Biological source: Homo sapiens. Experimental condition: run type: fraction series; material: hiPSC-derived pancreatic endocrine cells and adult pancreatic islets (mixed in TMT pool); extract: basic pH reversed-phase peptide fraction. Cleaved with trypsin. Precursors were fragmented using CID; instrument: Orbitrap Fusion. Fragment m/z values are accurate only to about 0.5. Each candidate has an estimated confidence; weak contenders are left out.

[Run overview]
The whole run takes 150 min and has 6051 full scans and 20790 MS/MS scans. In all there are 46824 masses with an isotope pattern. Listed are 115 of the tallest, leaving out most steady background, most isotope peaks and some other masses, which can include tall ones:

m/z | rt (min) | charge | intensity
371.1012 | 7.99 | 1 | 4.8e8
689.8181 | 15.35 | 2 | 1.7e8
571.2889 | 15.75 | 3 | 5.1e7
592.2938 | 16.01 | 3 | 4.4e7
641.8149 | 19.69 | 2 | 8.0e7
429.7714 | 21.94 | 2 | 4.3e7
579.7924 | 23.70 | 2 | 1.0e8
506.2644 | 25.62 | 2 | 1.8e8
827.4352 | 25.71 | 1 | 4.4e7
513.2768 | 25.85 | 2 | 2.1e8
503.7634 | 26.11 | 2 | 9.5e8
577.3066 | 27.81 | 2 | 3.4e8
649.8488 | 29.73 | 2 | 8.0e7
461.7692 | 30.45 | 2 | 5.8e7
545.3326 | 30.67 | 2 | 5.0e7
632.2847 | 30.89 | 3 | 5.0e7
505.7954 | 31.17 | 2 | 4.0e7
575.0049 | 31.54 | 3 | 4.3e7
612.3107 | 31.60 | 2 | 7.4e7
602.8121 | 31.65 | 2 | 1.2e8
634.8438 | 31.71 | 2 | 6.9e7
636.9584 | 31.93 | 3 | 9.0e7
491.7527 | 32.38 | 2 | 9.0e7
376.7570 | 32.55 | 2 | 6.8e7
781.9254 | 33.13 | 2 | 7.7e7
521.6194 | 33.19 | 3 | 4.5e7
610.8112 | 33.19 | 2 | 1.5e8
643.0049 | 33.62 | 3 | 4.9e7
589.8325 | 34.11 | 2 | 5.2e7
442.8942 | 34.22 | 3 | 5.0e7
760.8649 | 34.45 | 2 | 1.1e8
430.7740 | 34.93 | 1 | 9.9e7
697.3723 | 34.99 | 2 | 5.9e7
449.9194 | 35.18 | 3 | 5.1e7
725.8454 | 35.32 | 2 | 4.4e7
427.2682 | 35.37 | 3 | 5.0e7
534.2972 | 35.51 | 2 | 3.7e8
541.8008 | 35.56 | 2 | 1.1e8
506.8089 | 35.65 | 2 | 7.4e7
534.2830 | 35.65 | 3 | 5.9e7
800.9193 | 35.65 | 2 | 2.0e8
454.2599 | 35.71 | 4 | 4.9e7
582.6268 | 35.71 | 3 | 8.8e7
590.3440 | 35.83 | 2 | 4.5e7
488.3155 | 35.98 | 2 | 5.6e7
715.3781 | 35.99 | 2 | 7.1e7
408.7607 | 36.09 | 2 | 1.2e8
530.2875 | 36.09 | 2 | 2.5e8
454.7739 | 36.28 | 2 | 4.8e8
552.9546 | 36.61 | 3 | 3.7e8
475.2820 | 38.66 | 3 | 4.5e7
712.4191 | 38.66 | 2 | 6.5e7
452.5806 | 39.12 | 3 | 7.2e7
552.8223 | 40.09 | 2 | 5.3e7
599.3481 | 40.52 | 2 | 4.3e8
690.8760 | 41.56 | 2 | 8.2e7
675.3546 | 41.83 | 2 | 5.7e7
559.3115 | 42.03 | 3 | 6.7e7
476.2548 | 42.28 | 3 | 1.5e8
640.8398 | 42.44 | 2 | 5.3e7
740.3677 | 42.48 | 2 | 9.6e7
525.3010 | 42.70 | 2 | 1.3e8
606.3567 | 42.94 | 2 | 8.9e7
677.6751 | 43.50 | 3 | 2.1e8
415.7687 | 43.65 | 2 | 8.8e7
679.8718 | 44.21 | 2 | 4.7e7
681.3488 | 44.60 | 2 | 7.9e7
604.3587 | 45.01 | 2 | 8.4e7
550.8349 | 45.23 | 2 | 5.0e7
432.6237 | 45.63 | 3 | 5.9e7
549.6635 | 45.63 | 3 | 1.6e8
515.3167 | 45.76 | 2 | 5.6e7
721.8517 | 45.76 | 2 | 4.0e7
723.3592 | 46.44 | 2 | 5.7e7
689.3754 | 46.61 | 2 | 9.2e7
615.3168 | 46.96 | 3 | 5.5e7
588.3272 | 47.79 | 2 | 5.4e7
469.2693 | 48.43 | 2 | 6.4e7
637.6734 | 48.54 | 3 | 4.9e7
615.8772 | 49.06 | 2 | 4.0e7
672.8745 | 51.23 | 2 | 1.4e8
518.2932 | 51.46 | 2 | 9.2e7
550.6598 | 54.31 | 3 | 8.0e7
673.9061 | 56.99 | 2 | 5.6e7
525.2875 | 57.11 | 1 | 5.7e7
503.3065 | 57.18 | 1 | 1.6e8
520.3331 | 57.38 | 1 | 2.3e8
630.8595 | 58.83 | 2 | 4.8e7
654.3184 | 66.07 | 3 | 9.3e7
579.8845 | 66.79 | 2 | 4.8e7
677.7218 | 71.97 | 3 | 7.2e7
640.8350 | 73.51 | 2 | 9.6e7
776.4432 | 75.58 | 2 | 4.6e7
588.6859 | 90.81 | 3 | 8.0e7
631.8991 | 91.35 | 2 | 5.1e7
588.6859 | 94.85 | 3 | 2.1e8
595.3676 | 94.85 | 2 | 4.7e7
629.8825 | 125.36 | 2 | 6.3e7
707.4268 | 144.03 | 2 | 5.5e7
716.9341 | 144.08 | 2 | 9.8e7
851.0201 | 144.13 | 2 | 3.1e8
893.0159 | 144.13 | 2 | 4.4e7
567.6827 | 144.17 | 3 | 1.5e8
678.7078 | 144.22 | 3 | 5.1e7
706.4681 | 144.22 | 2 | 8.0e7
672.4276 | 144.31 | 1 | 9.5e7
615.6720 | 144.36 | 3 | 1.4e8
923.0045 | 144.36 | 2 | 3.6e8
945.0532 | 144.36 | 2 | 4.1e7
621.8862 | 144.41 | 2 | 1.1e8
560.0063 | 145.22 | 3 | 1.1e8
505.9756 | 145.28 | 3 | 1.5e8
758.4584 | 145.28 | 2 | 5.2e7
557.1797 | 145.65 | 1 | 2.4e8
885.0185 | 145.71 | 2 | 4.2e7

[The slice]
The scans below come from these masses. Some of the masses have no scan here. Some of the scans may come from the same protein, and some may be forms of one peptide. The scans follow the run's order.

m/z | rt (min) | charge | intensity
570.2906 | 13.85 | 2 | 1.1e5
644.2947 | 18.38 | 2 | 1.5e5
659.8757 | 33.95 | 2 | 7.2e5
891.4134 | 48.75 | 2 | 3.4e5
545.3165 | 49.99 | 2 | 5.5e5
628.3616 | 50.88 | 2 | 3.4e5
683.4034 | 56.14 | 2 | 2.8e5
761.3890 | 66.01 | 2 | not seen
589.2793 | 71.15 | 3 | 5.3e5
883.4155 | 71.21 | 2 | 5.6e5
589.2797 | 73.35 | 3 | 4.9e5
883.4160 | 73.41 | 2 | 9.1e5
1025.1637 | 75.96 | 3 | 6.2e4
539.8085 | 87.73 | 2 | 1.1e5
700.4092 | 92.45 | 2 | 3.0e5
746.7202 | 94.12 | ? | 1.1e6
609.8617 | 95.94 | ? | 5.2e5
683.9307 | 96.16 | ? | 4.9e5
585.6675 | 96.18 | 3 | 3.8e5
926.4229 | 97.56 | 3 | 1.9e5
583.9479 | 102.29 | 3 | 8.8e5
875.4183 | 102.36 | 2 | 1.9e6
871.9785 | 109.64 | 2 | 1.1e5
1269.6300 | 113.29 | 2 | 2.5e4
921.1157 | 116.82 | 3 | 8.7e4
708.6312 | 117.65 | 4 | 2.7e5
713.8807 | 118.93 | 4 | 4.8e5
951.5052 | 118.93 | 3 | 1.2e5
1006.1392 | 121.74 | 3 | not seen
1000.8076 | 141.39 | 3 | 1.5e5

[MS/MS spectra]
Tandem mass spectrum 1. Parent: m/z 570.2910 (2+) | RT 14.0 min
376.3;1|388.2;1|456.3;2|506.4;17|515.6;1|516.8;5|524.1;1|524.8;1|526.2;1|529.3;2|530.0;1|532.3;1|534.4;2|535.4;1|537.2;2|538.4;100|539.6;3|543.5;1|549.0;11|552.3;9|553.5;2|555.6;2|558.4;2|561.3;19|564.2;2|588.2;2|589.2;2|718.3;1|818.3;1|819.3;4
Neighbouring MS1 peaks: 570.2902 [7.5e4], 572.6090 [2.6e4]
Matched peaks:
mz,ion
538.4,y4
561.3,p-H2O 2+
Leading candidate: [TMT6plex]-C[Carbamidomethyl]VLDTM[Oxidation]R (60%); else anything else (40%)

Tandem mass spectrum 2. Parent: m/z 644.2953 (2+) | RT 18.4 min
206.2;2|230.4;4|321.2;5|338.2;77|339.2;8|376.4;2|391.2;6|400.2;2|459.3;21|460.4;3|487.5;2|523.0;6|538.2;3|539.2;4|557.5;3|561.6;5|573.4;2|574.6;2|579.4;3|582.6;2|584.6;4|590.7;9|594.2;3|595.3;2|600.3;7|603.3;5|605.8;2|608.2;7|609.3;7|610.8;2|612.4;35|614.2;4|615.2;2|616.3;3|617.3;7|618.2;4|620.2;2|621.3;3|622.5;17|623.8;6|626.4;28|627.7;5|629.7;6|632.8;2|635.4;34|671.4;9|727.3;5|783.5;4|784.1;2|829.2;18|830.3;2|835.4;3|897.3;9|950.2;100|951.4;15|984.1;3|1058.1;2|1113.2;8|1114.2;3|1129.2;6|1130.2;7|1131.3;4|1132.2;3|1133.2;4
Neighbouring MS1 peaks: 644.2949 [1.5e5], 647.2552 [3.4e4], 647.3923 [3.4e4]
Matched peaks:
mz,ion
338.2,y2
671.4,y5
829.2,y7
459.3,b3
617.3,b5
835.4,b7
950.2,b8
321.2,y2-NH3
635.4,p-H2O 2+
460.4,b3 M+1
618.2,b5 M+1
830.3,y7 M+1
951.4,b8 M+1
Leading candidate: [TMT6plex]-GGDGTSMDYR (99%)

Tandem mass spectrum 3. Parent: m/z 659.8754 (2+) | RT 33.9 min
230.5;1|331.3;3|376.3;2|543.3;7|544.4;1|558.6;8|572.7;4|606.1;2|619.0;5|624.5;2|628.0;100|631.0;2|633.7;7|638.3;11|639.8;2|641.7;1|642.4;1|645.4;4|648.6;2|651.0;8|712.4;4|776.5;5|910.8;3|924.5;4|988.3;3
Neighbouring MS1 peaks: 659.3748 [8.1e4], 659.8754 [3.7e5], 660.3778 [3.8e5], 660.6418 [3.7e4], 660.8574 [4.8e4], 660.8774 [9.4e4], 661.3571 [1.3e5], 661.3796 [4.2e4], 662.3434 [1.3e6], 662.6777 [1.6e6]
Matched peaks:
mz,ion
376.3,y1
776.5,y5
331.3,b1
543.3,b3
651.0,p-H2O 2+
544.4,b3 M+1
Leading candidate: [TMT6plex]-TPDGM[Oxidation]PVK[TMT6plex] (90%)

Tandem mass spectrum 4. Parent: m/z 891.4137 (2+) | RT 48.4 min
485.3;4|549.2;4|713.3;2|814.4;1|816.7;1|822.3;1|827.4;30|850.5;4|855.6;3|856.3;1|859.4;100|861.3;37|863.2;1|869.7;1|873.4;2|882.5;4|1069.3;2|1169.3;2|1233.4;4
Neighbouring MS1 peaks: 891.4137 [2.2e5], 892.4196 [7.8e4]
Matched peaks:
mz,ion
1233.4,y11
549.2,b3
882.5,p-H2O 2+
Leading candidate: [TMT6plex]-GM[Oxidation]DQGLLGM[Oxidation]C[Carbamidomethyl]PGER (60%); else anything else (40%)

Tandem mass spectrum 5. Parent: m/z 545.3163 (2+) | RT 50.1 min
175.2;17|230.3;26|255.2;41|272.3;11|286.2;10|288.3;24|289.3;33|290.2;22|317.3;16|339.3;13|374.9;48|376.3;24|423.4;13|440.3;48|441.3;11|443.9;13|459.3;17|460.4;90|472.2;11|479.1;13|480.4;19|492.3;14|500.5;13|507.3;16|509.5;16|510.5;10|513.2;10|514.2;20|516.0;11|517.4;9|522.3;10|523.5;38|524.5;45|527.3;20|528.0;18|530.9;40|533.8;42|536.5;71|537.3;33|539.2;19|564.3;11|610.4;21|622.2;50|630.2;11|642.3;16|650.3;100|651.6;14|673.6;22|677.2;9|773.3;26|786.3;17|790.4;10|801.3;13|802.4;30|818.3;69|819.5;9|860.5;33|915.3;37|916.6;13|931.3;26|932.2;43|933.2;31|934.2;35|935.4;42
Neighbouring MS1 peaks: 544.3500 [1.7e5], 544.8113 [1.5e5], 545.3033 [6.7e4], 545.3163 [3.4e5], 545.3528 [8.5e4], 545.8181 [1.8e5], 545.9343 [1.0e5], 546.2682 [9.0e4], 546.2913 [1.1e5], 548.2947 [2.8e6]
Matched peaks:
mz,ion
175.2,y1
272.3,y2
440.3,y4
610.4,y6
773.3,y7
650.3,b4
818.3,b6
915.3,b7
289.3,a1
536.5,p-H2O 2+
441.3,y4 M+1
819.5,b6 M+1
Leading candidate: [TMT6plex]-SYGIPAPR (98%)

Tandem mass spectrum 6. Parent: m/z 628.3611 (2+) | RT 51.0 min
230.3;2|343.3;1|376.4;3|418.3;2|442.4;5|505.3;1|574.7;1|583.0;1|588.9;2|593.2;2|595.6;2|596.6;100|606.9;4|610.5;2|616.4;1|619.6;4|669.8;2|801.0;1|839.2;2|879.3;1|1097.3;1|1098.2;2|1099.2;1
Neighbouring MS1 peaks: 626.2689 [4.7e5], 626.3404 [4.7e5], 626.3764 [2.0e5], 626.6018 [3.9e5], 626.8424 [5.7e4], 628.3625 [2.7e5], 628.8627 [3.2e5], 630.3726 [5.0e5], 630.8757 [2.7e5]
Matched peaks:
mz,ion
376.4,y1
619.6,p-H2O 2+
Leading candidate: [TMT6plex]-M[Oxidation]ASMTIK[TMT6plex] (80%); else [TMT6plex]-MASM[Oxidation]TIK[TMT6plex] (5%)
The peaks do not settle the modification site.

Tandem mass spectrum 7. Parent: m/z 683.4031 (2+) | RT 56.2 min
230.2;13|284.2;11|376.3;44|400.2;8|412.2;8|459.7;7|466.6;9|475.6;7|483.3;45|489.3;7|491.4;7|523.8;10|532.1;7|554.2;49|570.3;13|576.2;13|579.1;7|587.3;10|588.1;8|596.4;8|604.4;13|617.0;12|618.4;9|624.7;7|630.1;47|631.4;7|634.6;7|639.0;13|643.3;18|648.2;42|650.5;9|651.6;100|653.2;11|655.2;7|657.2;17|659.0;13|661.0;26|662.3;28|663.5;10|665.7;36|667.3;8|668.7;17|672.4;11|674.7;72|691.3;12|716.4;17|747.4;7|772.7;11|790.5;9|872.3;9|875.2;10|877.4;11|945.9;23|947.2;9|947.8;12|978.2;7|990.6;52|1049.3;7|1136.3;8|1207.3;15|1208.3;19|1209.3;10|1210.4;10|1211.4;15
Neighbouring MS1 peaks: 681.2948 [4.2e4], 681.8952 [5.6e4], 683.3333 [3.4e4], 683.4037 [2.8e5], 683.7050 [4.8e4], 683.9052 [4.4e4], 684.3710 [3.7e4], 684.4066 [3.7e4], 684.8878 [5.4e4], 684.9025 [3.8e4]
Matched peaks:
mz,ion
376.3,y1
491.4,y2
604.4,y3
691.3,y4
790.5,y5
877.4,y6
489.3,b3
576.2,b4
990.6,b8
587.3,y3-NH3
674.7,p-H2O 2+
Leading candidate: [TMT6plex]-SATSVSLDK[TMT6plex] (99%)

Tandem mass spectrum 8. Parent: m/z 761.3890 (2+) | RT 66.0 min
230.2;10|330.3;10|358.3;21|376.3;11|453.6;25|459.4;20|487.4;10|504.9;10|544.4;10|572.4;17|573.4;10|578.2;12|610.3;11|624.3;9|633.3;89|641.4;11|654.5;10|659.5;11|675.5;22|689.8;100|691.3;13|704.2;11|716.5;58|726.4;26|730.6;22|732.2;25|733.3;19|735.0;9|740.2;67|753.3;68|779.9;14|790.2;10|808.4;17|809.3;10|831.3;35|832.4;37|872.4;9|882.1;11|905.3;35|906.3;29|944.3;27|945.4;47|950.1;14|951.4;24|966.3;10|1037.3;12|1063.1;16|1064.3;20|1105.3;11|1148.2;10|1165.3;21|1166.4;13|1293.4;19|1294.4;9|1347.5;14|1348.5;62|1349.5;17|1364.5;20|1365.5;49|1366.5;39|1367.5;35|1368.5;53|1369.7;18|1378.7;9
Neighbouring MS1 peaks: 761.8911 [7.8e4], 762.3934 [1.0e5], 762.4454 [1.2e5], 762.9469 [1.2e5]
Matched peaks:
mz,ion
578.2,y4
691.3,y5
790.2,y6
950.1,y7
1063.1,y8
358.3,b2
459.4,b3
572.4,b4
732.2,b5
831.3,b6
944.3,b7
1347.5,b10
544.4,a4
753.3,p-NH3 2+
Leading candidate: [TMT6plex]-GATLC[Carbamidomethyl]VIC[Carbamidomethyl]QDR (99%)

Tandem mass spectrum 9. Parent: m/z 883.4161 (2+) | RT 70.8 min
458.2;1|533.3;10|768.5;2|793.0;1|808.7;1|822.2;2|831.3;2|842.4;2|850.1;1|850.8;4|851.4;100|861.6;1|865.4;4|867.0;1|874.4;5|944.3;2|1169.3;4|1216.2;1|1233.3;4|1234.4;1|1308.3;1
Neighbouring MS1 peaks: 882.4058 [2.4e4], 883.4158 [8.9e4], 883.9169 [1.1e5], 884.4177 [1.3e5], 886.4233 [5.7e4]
Matched peaks:
mz,ion
458.2,y4
1233.3,y11
533.3,b3
831.3,b6
944.3,b7
874.4,p-H2O 2+
1234.4,y11 M+1
Leading candidate: [TMT6plex]-GMDQGLLGM[Oxidation]C[Carbamidomethyl]PGER (90%)

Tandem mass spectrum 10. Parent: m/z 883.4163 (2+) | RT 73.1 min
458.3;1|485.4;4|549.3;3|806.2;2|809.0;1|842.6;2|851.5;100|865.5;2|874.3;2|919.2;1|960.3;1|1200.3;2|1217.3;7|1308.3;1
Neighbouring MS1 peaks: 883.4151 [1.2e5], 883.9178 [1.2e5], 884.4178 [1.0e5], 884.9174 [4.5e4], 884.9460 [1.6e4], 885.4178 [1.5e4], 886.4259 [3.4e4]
Matched peaks:
mz,ion
806.2,y7
1217.3,y11
549.3,b3
960.3,b7
Leading candidate: [TMT6plex]-GM[Oxidation]DQGLLGMC[Carbamidomethyl]PGER (90%)

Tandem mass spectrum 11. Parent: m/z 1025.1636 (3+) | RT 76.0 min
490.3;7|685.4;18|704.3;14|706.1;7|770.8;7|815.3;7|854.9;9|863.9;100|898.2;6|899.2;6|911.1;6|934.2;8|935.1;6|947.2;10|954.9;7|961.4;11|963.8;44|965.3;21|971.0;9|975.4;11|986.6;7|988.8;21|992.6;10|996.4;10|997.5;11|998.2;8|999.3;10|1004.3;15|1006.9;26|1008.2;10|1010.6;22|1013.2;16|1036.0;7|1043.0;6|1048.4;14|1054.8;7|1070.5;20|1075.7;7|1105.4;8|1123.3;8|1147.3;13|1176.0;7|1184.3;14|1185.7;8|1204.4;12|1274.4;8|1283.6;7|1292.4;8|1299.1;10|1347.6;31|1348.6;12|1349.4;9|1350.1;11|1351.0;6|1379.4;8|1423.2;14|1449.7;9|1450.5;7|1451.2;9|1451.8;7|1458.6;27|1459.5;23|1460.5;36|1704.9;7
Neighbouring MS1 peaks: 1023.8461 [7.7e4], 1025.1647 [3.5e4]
Matched peaks:
mz,ion
490.3,y2
704.3,y4
1048.4,y7
1347.6,y10
971.0,y15 2+
1054.8,y17 2+
1184.3,y20 2+
1299.1,y22 2+
706.1,b4
965.3,b7
770.8,b12 2+
863.9,b14 2+
963.8,b16 2+
1013.2,b17 2+
1070.5,b18 2+
1292.4,b22 2+
815.3,y5-H2O
1010.6,y16-H2O 2+
947.2,b7-H2O
854.9,b14-H2O 2+
954.9,b16-H2O 2+
1004.3,b17-H2O 2+
1283.6,b22-H2O 2+
1348.6,y10 M+1
Leading candidate: [TMT6plex]-SC[Carbamidomethyl]TQSATAPQQEADAEVNTETLNK[TMT6plex] with a sodium ion in place of a proton (+21.982 Da); the site is not settled (90%)

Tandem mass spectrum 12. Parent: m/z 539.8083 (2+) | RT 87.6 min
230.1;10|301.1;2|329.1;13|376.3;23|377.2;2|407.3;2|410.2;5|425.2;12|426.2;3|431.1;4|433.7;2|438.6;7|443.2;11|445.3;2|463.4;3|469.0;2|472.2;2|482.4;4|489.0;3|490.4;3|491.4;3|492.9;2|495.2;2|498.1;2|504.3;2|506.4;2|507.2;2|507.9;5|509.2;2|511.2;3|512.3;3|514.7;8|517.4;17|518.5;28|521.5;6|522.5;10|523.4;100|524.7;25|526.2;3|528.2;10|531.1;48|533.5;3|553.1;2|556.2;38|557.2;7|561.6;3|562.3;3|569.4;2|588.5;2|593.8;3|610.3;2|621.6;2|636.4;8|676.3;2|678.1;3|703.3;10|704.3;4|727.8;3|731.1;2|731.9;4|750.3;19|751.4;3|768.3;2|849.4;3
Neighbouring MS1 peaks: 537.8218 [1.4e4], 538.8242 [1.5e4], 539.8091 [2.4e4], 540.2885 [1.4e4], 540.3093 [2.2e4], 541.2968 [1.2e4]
Matched peaks: none made
Leading candidate: unidentified

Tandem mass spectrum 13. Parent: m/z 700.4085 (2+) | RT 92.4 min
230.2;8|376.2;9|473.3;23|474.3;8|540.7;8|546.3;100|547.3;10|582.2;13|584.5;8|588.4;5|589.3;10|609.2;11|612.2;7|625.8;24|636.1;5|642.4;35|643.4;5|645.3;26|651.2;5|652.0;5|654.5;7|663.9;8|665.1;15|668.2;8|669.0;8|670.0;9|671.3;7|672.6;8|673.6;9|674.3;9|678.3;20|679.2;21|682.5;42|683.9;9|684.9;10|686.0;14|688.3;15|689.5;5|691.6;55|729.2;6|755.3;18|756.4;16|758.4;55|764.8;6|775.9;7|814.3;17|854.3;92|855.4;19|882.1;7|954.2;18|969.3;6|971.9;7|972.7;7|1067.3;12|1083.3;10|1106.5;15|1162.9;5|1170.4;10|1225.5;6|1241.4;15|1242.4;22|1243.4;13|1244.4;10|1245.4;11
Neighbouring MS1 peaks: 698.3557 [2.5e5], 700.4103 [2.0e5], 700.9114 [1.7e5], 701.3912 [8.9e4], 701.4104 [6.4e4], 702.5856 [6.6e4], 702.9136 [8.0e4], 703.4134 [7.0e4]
Matched peaks:
mz,ion
642.4,y6
755.3,y7
854.3,y8
546.3,b3
645.3,b4
758.4,b5
691.6,p-H2O 2+
547.3,b3 M+1
643.4,y6 M+1
Leading candidate: [TMT6plex]-SNDVLPVITGR (99%)

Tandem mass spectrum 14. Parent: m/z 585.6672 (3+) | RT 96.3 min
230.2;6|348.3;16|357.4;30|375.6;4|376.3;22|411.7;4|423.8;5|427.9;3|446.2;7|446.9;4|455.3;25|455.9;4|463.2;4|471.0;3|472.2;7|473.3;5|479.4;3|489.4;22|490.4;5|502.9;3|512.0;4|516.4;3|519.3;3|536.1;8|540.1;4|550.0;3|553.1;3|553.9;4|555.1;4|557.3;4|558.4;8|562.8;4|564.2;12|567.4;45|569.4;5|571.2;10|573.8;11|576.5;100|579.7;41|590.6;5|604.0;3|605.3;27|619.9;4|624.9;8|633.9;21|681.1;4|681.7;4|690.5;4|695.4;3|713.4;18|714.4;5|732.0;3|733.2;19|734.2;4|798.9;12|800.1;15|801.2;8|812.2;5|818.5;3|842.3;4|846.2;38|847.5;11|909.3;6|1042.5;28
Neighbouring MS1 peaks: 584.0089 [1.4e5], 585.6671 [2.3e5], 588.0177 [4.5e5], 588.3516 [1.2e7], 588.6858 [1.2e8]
Matched peaks:
mz,ion
376.3,y1
489.4,y2
576.5,y3
713.4,y4
357.4,y4 2+
455.3,y6 2+
512.0,y7 2+
605.3,b3
733.2,b4
846.2,b5
423.8,b5 2+
1042.5,b7
558.4,y3-H2O
579.7,p-H2O 3+
714.4,y4 M+1
734.2,b4 M+1
Leading candidate: [TMT6plex]-EMDQLPVHSIK[TMT6plex] (99%)

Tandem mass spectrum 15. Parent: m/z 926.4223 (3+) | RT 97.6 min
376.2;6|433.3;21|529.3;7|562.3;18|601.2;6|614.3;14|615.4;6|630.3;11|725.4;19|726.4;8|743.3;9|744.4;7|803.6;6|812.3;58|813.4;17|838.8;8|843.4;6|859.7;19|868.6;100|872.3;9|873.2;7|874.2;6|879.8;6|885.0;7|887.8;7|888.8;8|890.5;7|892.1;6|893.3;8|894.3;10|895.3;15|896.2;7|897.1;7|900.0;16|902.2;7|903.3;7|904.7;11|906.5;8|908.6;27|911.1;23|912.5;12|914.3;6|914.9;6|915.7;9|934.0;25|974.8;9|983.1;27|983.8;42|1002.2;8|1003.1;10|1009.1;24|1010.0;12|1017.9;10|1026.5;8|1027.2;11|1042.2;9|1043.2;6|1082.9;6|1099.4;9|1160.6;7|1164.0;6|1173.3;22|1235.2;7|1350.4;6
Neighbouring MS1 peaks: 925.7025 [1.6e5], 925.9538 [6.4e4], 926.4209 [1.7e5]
Matched peaks:
mz,ion
376.2,y1
433.3,y2
562.3,y3
725.4,y4
812.3,y5
885.0,y14 2+
895.3,b5
1350.4,b9
868.6,b13 2+
934.0,b14 2+
983.8,b15 2+
1027.2,b16 2+
1173.3,b18 2+
1017.9,b16-H2O 2+
1099.4,b17-H2O 2+
1164.0,b18-H2O 2+
726.4,y4 M+1
813.4,y5 M+1
896.2,b5 M+1
Leading candidate: [TMT6plex]-ETDC[Carbamidomethyl]C[Carbamidomethyl]NPEDSGQLMVSYEGK[TMT6plex] (99%)

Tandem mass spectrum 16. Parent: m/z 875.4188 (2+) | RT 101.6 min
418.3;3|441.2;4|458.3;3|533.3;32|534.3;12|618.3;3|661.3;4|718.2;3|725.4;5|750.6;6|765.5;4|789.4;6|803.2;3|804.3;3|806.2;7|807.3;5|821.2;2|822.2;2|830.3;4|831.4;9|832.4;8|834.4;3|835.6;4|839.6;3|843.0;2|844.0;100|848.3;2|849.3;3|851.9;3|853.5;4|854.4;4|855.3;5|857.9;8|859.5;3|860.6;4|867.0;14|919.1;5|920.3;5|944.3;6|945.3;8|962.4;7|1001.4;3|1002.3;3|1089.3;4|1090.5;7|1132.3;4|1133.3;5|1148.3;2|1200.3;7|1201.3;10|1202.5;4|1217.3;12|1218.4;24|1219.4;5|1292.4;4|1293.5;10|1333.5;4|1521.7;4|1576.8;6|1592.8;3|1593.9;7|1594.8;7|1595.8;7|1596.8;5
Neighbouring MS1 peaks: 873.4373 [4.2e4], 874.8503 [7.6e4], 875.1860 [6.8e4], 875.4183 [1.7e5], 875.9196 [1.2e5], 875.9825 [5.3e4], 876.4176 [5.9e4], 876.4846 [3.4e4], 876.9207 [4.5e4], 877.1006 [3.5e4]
Relative to scan 9, this peptide measures about 15.99 Da lighter. The peaks in common include that scan's b3, b6, b7 and y4. Moved by the same mass: that scan's y11 to 1217.3.
Matched peaks:
mz,ion
458.3,y4
618.3,y5
806.2,y7
1089.3,y10
1217.3,y11
418.3,b2
533.3,b3
661.3,b4
718.2,b5
831.4,b6
944.3,b7
1001.4,b8
1292.4,b10
803.2,a6
534.3,b3 M+1
Leading candidate: [TMT6plex]-GMDQGLLGMC[Carbamidomethyl]PGER (99%)

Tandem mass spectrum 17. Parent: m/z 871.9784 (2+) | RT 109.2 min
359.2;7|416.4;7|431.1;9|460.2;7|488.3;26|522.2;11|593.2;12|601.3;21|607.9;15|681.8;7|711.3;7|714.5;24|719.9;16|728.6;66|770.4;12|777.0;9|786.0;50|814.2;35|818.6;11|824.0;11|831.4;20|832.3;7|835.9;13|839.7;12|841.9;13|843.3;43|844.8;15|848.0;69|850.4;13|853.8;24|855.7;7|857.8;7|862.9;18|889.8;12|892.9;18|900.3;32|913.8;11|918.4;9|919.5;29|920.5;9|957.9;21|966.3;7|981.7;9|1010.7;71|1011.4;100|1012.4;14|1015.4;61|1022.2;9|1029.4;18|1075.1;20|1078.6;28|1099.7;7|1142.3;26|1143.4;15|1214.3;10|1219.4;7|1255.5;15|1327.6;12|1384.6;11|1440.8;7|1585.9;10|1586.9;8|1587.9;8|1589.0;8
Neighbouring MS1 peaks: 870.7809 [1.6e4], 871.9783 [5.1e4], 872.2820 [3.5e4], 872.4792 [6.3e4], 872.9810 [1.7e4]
Matched peaks:
mz,ion
900.3,y8
1029.4,y9
1255.5,y11
1384.6,y12
359.2,b1
601.3,b3
1015.4,b7
1327.6,b10
1440.8,b11
711.3,y6-NH3
460.2,a2
843.3,y7 or b5
862.9,p-H2O 2+
Leading candidate: [TMT6plex]-EEILEGDQAILQR (99%)

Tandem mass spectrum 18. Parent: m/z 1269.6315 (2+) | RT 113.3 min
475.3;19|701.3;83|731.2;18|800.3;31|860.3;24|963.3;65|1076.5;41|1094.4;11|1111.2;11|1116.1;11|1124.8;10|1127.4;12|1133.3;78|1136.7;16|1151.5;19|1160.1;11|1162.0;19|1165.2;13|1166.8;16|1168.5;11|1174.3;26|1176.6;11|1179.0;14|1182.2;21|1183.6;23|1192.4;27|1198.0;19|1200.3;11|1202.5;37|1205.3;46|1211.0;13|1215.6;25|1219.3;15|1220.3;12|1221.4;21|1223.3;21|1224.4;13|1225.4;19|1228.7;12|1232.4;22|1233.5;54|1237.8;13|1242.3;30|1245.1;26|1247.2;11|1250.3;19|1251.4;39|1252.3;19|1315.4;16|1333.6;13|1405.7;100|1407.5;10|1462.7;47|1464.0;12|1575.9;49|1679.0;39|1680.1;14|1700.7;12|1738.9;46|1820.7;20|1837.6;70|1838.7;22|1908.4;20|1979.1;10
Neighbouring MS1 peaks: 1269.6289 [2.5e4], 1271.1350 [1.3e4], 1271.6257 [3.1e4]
Matched peaks:
mz,ion
475.3,y4
701.3,y6
800.3,y7
963.3,y8
1076.5,y9
1205.3,y10
1405.7,y12
1679.0,y15
731.2,b5
860.3,b6
1133.3,b9
1333.6,b11
1462.7,b12
1575.9,b13
1738.9,b14
1202.5,b10-H2O
1820.7,b15-NH3
1680.1,y15 M+1
Leading candidate: [TMT6plex]-QNSATESADSIEIYVPEAQTR (99%)

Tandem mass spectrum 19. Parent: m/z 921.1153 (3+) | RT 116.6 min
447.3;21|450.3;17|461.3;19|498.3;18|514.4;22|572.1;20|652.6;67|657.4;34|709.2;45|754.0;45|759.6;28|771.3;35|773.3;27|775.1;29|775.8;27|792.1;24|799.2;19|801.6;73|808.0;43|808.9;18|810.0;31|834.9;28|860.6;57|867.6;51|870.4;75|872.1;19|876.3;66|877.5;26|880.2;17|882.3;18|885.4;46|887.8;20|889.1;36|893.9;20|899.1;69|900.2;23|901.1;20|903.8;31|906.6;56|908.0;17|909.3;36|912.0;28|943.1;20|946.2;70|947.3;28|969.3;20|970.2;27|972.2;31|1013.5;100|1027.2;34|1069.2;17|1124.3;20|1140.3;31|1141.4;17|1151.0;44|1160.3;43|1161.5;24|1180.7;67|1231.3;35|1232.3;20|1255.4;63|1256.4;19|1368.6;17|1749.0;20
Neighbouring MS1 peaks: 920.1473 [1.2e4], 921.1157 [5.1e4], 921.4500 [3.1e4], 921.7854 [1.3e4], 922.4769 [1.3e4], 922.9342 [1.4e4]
Matched peaks:
mz,ion
461.3,y5
775.1,y8
876.3,y9
1013.5,y10
1160.3,y11
1231.3,y12
754.0,y14 2+
867.6,y16 2+
771.3,b5
899.1,b6
450.3,b6 2+
1027.2,b7
1140.3,b8
1255.4,b9
801.6,b12 2+
943.1,b14 2+
1151.0,b18 2+
882.3,b6-NH3
792.1,b12-H2O 2+
877.5,y9 M+1
900.2,b6 M+1
1141.4,b8 M+1
1161.5,y11 M+1
1232.3,y12 M+1
1256.4,b9 M+1
Leading candidate: [TMT6plex]-GC[Carbamidomethyl]PLNQQIDFQAFHTNAEGTGAR (99%)

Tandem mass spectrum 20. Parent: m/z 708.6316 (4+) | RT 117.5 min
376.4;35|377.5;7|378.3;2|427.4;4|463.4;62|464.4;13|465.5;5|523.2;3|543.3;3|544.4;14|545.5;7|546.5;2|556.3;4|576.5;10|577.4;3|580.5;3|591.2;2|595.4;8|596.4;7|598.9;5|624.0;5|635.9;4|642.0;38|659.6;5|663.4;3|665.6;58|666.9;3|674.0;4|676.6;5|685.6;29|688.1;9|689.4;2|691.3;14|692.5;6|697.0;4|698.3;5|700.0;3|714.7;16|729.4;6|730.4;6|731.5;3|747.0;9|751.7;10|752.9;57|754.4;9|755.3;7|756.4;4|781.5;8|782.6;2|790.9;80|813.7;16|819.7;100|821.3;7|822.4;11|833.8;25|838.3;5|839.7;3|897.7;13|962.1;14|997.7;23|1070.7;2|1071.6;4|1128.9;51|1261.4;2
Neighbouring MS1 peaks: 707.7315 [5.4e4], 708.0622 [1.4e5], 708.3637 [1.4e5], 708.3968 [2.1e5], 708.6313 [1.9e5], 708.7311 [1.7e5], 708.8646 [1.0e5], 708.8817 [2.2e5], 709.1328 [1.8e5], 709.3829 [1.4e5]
Matched peaks:
mz,ion
376.4,y1
463.4,y2
576.5,y3
691.3,y4
665.6,y9 2+
729.4,y11 2+
580.5,b6 2+
624.0,b7 2+
688.1,b8 2+
751.7,b10 2+
833.8,b11 2+
897.7,b12 2+
962.1,b13 2+
997.7,b14 2+
1128.9,b16 2+
377.5,y1 M+1
464.4,y2 M+1
577.4,y3 M+1
Leading candidate: [TMT6plex]-K[TMT6plex]QTIDN[Deamidated]SQGAYQEAFDISK[TMT6plex] (75%); else [TMT6plex]-K[TMT6plex]Q[Deamidated]TIDNSQGAYQEAFDISK[TMT6plex] (25%)
The peaks do not settle the modification site.

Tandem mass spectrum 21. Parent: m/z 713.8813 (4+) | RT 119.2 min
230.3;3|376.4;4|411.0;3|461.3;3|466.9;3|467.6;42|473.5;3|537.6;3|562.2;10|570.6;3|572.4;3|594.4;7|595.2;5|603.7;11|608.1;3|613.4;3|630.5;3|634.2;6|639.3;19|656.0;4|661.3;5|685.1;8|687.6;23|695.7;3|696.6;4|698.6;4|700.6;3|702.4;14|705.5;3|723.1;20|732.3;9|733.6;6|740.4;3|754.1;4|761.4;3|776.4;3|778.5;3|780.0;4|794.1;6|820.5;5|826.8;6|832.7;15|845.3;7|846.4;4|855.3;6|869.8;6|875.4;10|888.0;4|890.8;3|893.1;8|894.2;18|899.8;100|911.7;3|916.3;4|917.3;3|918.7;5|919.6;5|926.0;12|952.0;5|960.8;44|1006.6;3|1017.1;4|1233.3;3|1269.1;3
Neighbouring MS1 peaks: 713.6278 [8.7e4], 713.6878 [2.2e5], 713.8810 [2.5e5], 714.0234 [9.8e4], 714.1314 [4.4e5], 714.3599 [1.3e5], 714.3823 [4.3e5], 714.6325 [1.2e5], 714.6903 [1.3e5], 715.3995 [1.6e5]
Matched peaks:
mz,ion
376.4,y1
733.6,y2
467.6,y4 2+
685.1,y14 3+
723.1,y15 3+
832.7,y18 3+
572.4,b3
687.6,b4
960.8,b15 2+
1017.1,b16 2+
894.2,b14-H2O 2+
Leading candidate: [TMT6plex]-QTIDNSQGAYQEAFDISK[TMT6plex]K[TMT6plex] with a sodium ion in place of a proton (+21.982 Da) (unlocalised) (90%)

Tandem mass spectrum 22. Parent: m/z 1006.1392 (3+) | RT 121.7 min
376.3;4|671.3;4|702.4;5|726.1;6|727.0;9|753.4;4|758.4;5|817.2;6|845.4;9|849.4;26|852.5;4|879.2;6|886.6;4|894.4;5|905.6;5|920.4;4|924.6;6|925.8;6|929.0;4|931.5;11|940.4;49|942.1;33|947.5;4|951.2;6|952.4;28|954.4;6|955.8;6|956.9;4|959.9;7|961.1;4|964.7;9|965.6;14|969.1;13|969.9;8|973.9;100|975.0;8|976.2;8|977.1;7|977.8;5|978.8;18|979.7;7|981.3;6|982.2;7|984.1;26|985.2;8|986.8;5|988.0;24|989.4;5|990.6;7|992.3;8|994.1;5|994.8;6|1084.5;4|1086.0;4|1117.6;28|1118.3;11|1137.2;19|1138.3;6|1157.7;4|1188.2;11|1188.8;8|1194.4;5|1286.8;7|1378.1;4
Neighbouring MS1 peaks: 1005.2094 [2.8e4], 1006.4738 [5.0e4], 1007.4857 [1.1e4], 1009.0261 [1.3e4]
Matched peaks:
mz,ion
849.4,y7
1137.2,y9
671.3,b4
758.4,b5
845.4,b6
942.1,b7
940.4,b15 2+
1084.5,b17 2+
1378.1,b22 2+
931.5,b15-H2O 2+
1138.3,y9 M+1
Leading candidate: [TMT6plex]-LQVTSSPNC[Carbamidomethyl]TDM[Oxidation]SNVC[Carbamidomethyl]QPTEFISR (90%)

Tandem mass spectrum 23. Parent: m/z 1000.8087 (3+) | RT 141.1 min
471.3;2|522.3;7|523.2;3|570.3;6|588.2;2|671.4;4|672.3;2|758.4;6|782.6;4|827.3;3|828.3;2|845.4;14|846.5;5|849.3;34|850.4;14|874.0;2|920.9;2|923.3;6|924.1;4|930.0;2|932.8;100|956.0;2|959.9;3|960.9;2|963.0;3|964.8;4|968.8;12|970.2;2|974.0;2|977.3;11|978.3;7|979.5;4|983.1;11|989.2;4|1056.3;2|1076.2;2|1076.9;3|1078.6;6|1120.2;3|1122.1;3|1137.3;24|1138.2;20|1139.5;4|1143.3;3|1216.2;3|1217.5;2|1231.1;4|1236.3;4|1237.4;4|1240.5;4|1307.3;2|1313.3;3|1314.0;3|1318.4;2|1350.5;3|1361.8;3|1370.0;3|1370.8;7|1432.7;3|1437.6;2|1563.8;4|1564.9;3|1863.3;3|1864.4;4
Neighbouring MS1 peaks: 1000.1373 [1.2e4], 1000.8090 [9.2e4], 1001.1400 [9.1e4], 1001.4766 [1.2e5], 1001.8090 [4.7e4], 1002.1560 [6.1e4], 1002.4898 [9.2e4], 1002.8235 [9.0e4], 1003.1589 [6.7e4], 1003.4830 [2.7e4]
Compared with scan 22, this peptide measures about 15.99 Da lighter. The peaks in common include that scan's b4, b5, b6, y7 and y9. Shifted by that mass, divided by the ion's charge: that scan's b15 2+ to 932.8, b22 2+ to 1370.0.
Matched peaks:
mz,ion
522.3,y4
849.3,y7
977.3,y8
1137.3,y9
1350.5,y11
1437.6,y12
1078.6,y18 2+
1122.1,y19 2+
471.3,b2
570.3,b3
671.4,b4
758.4,b5
845.4,b6
1432.7,b11
1563.8,b12
932.8,b15 2+
1370.0,b22 2+
827.3,b6-H2O
523.2,y4 M+1
672.3,b4 M+1
846.5,b6 M+1
850.4,y7 M+1
978.3,y8 M+1
1138.2,y9 M+1
1564.9,b12 M+1
Leading candidate: [TMT6plex]-LQVTSSPNC[Carbamidomethyl]TDMSNVC[Carbamidomethyl]QPTEFISR (99%)

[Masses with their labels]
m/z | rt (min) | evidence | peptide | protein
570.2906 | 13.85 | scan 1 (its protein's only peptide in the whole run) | [TMT6plex]-C[Carbamidomethyl]VLDTM[Oxidation]R (uncertain) | HECTD1, if the peptide is right (rests on one peptide)
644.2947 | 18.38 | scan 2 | [TMT6plex]-GGDGTSMDYR | RBM6
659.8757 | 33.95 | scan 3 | [TMT6plex]-TPDGM[Oxidation]PVK[TMT6plex] | RBM6
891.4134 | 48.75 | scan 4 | [TMT6plex]-GM[Oxidation]DQGLLGM[Oxidation]C[Carbamidomethyl]PGER (uncertain) | FKBP10, if the peptide is right
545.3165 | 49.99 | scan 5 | [TMT6plex]-SYGIPAPR | AFG2A
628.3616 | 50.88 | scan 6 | [TMT6plex]-M[Oxidation]ASMTIK[TMT6plex] (site uncertain) | UTP20
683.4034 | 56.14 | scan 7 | [TMT6plex]-SATSVSLDK[TMT6plex] | VPS13D
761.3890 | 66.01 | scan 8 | [TMT6plex]-GATLC[Carbamidomethyl]VIC[Carbamidomethyl]QDR | GREB1 (or a close relative)
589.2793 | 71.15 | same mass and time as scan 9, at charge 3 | [TMT6plex]-GMDQGLLGM[Oxidation]C[Carbamidomethyl]PGER | FKBP10
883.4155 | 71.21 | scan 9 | [TMT6plex]-GMDQGLLGM[Oxidation]C[Carbamidomethyl]PGER | FKBP10
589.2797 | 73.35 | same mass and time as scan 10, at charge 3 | [TMT6plex]-GM[Oxidation]DQGLLGMC[Carbamidomethyl]PGER | FKBP10
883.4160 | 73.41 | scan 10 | [TMT6plex]-GM[Oxidation]DQGLLGMC[Carbamidomethyl]PGER | FKBP10
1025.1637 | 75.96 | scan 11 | [TMT6plex]-SC[Carbamidomethyl]TQSATAPQQEADAEVNTETLNK[TMT6plex] and a sodium ion in place of a proton (+21.982 Da), position not fixed by the fragments | ZMYND8
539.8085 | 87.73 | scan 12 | unlabelled | -
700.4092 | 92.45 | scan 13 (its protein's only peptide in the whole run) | [TMT6plex]-SNDVLPVITGR | INPP4B (rests on one peptide)
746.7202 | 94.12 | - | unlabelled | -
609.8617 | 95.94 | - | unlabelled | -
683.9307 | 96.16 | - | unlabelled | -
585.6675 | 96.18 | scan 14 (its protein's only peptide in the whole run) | [TMT6plex]-EMDQLPVHSIK[TMT6plex] | GTF3C4 (rests on one peptide)
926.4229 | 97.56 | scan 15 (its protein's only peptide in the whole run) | [TMT6plex]-ETDC[Carbamidomethyl]C[Carbamidomethyl]NPEDSGQLMVSYEGK[TMT6plex] | GBA2 (rests on one peptide)
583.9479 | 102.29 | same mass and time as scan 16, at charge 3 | [TMT6plex]-GMDQGLLGMC[Carbamidomethyl]PGER | FKBP10
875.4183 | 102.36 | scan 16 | [TMT6plex]-GMDQGLLGMC[Carbamidomethyl]PGER | FKBP10
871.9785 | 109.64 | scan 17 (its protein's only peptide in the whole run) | [TMT6plex]-EEILEGDQAILQR | ASAP3 (rests on one peptide)
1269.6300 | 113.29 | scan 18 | [TMT6plex]-QNSATESADSIEIYVPEAQTR | DLGAP4
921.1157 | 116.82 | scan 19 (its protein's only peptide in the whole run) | [TMT6plex]-GC[Carbamidomethyl]PLNQQIDFQAFHTNAEGTGAR | RGMA (rests on one peptide)
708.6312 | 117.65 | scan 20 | [TMT6plex]-K[TMT6plex]QTIDN[Deamidated]SQGAYQEAFDISK[TMT6plex] (site uncertain) | YWHAQ
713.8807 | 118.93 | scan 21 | [TMT6plex]-QTIDNSQGAYQEAFDISK[TMT6plex]K[TMT6plex] and a sodium ion in place of a proton (+21.982 Da), position not fixed by the fragments | YWHAQ
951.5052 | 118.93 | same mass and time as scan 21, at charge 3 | [TMT6plex]-QTIDNSQGAYQEAFDISK[TMT6plex]K[TMT6plex] and a sodium ion in place of a proton (+21.982 Da), position not fixed by the fragments | YWHAQ
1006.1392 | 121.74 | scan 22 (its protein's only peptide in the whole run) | [TMT6plex]-LQVTSSPNC[Carbamidomethyl]TDM[Oxidation]SNVC[Carbamidomethyl]QPTEFISR | ARNT (rests on one peptide)
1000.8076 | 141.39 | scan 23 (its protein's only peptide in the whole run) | [TMT6plex]-LQVTSSPNC[Carbamidomethyl]TDMSNVC[Carbamidomethyl]QPTEFISR | ARNT (rests on one peptide)

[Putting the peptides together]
- Scans 2 and 3: 2 peptides of RNA-binding protein 6 (RBM6, P78332). These scans cover residues 137-146 and 478-485 of its 1123 residues.
- Scans 20 and 21: 2 peptides of 14-3-3 protein theta (YWHAQ, P27348). These scans cover residues 139-158 of its 245 residues.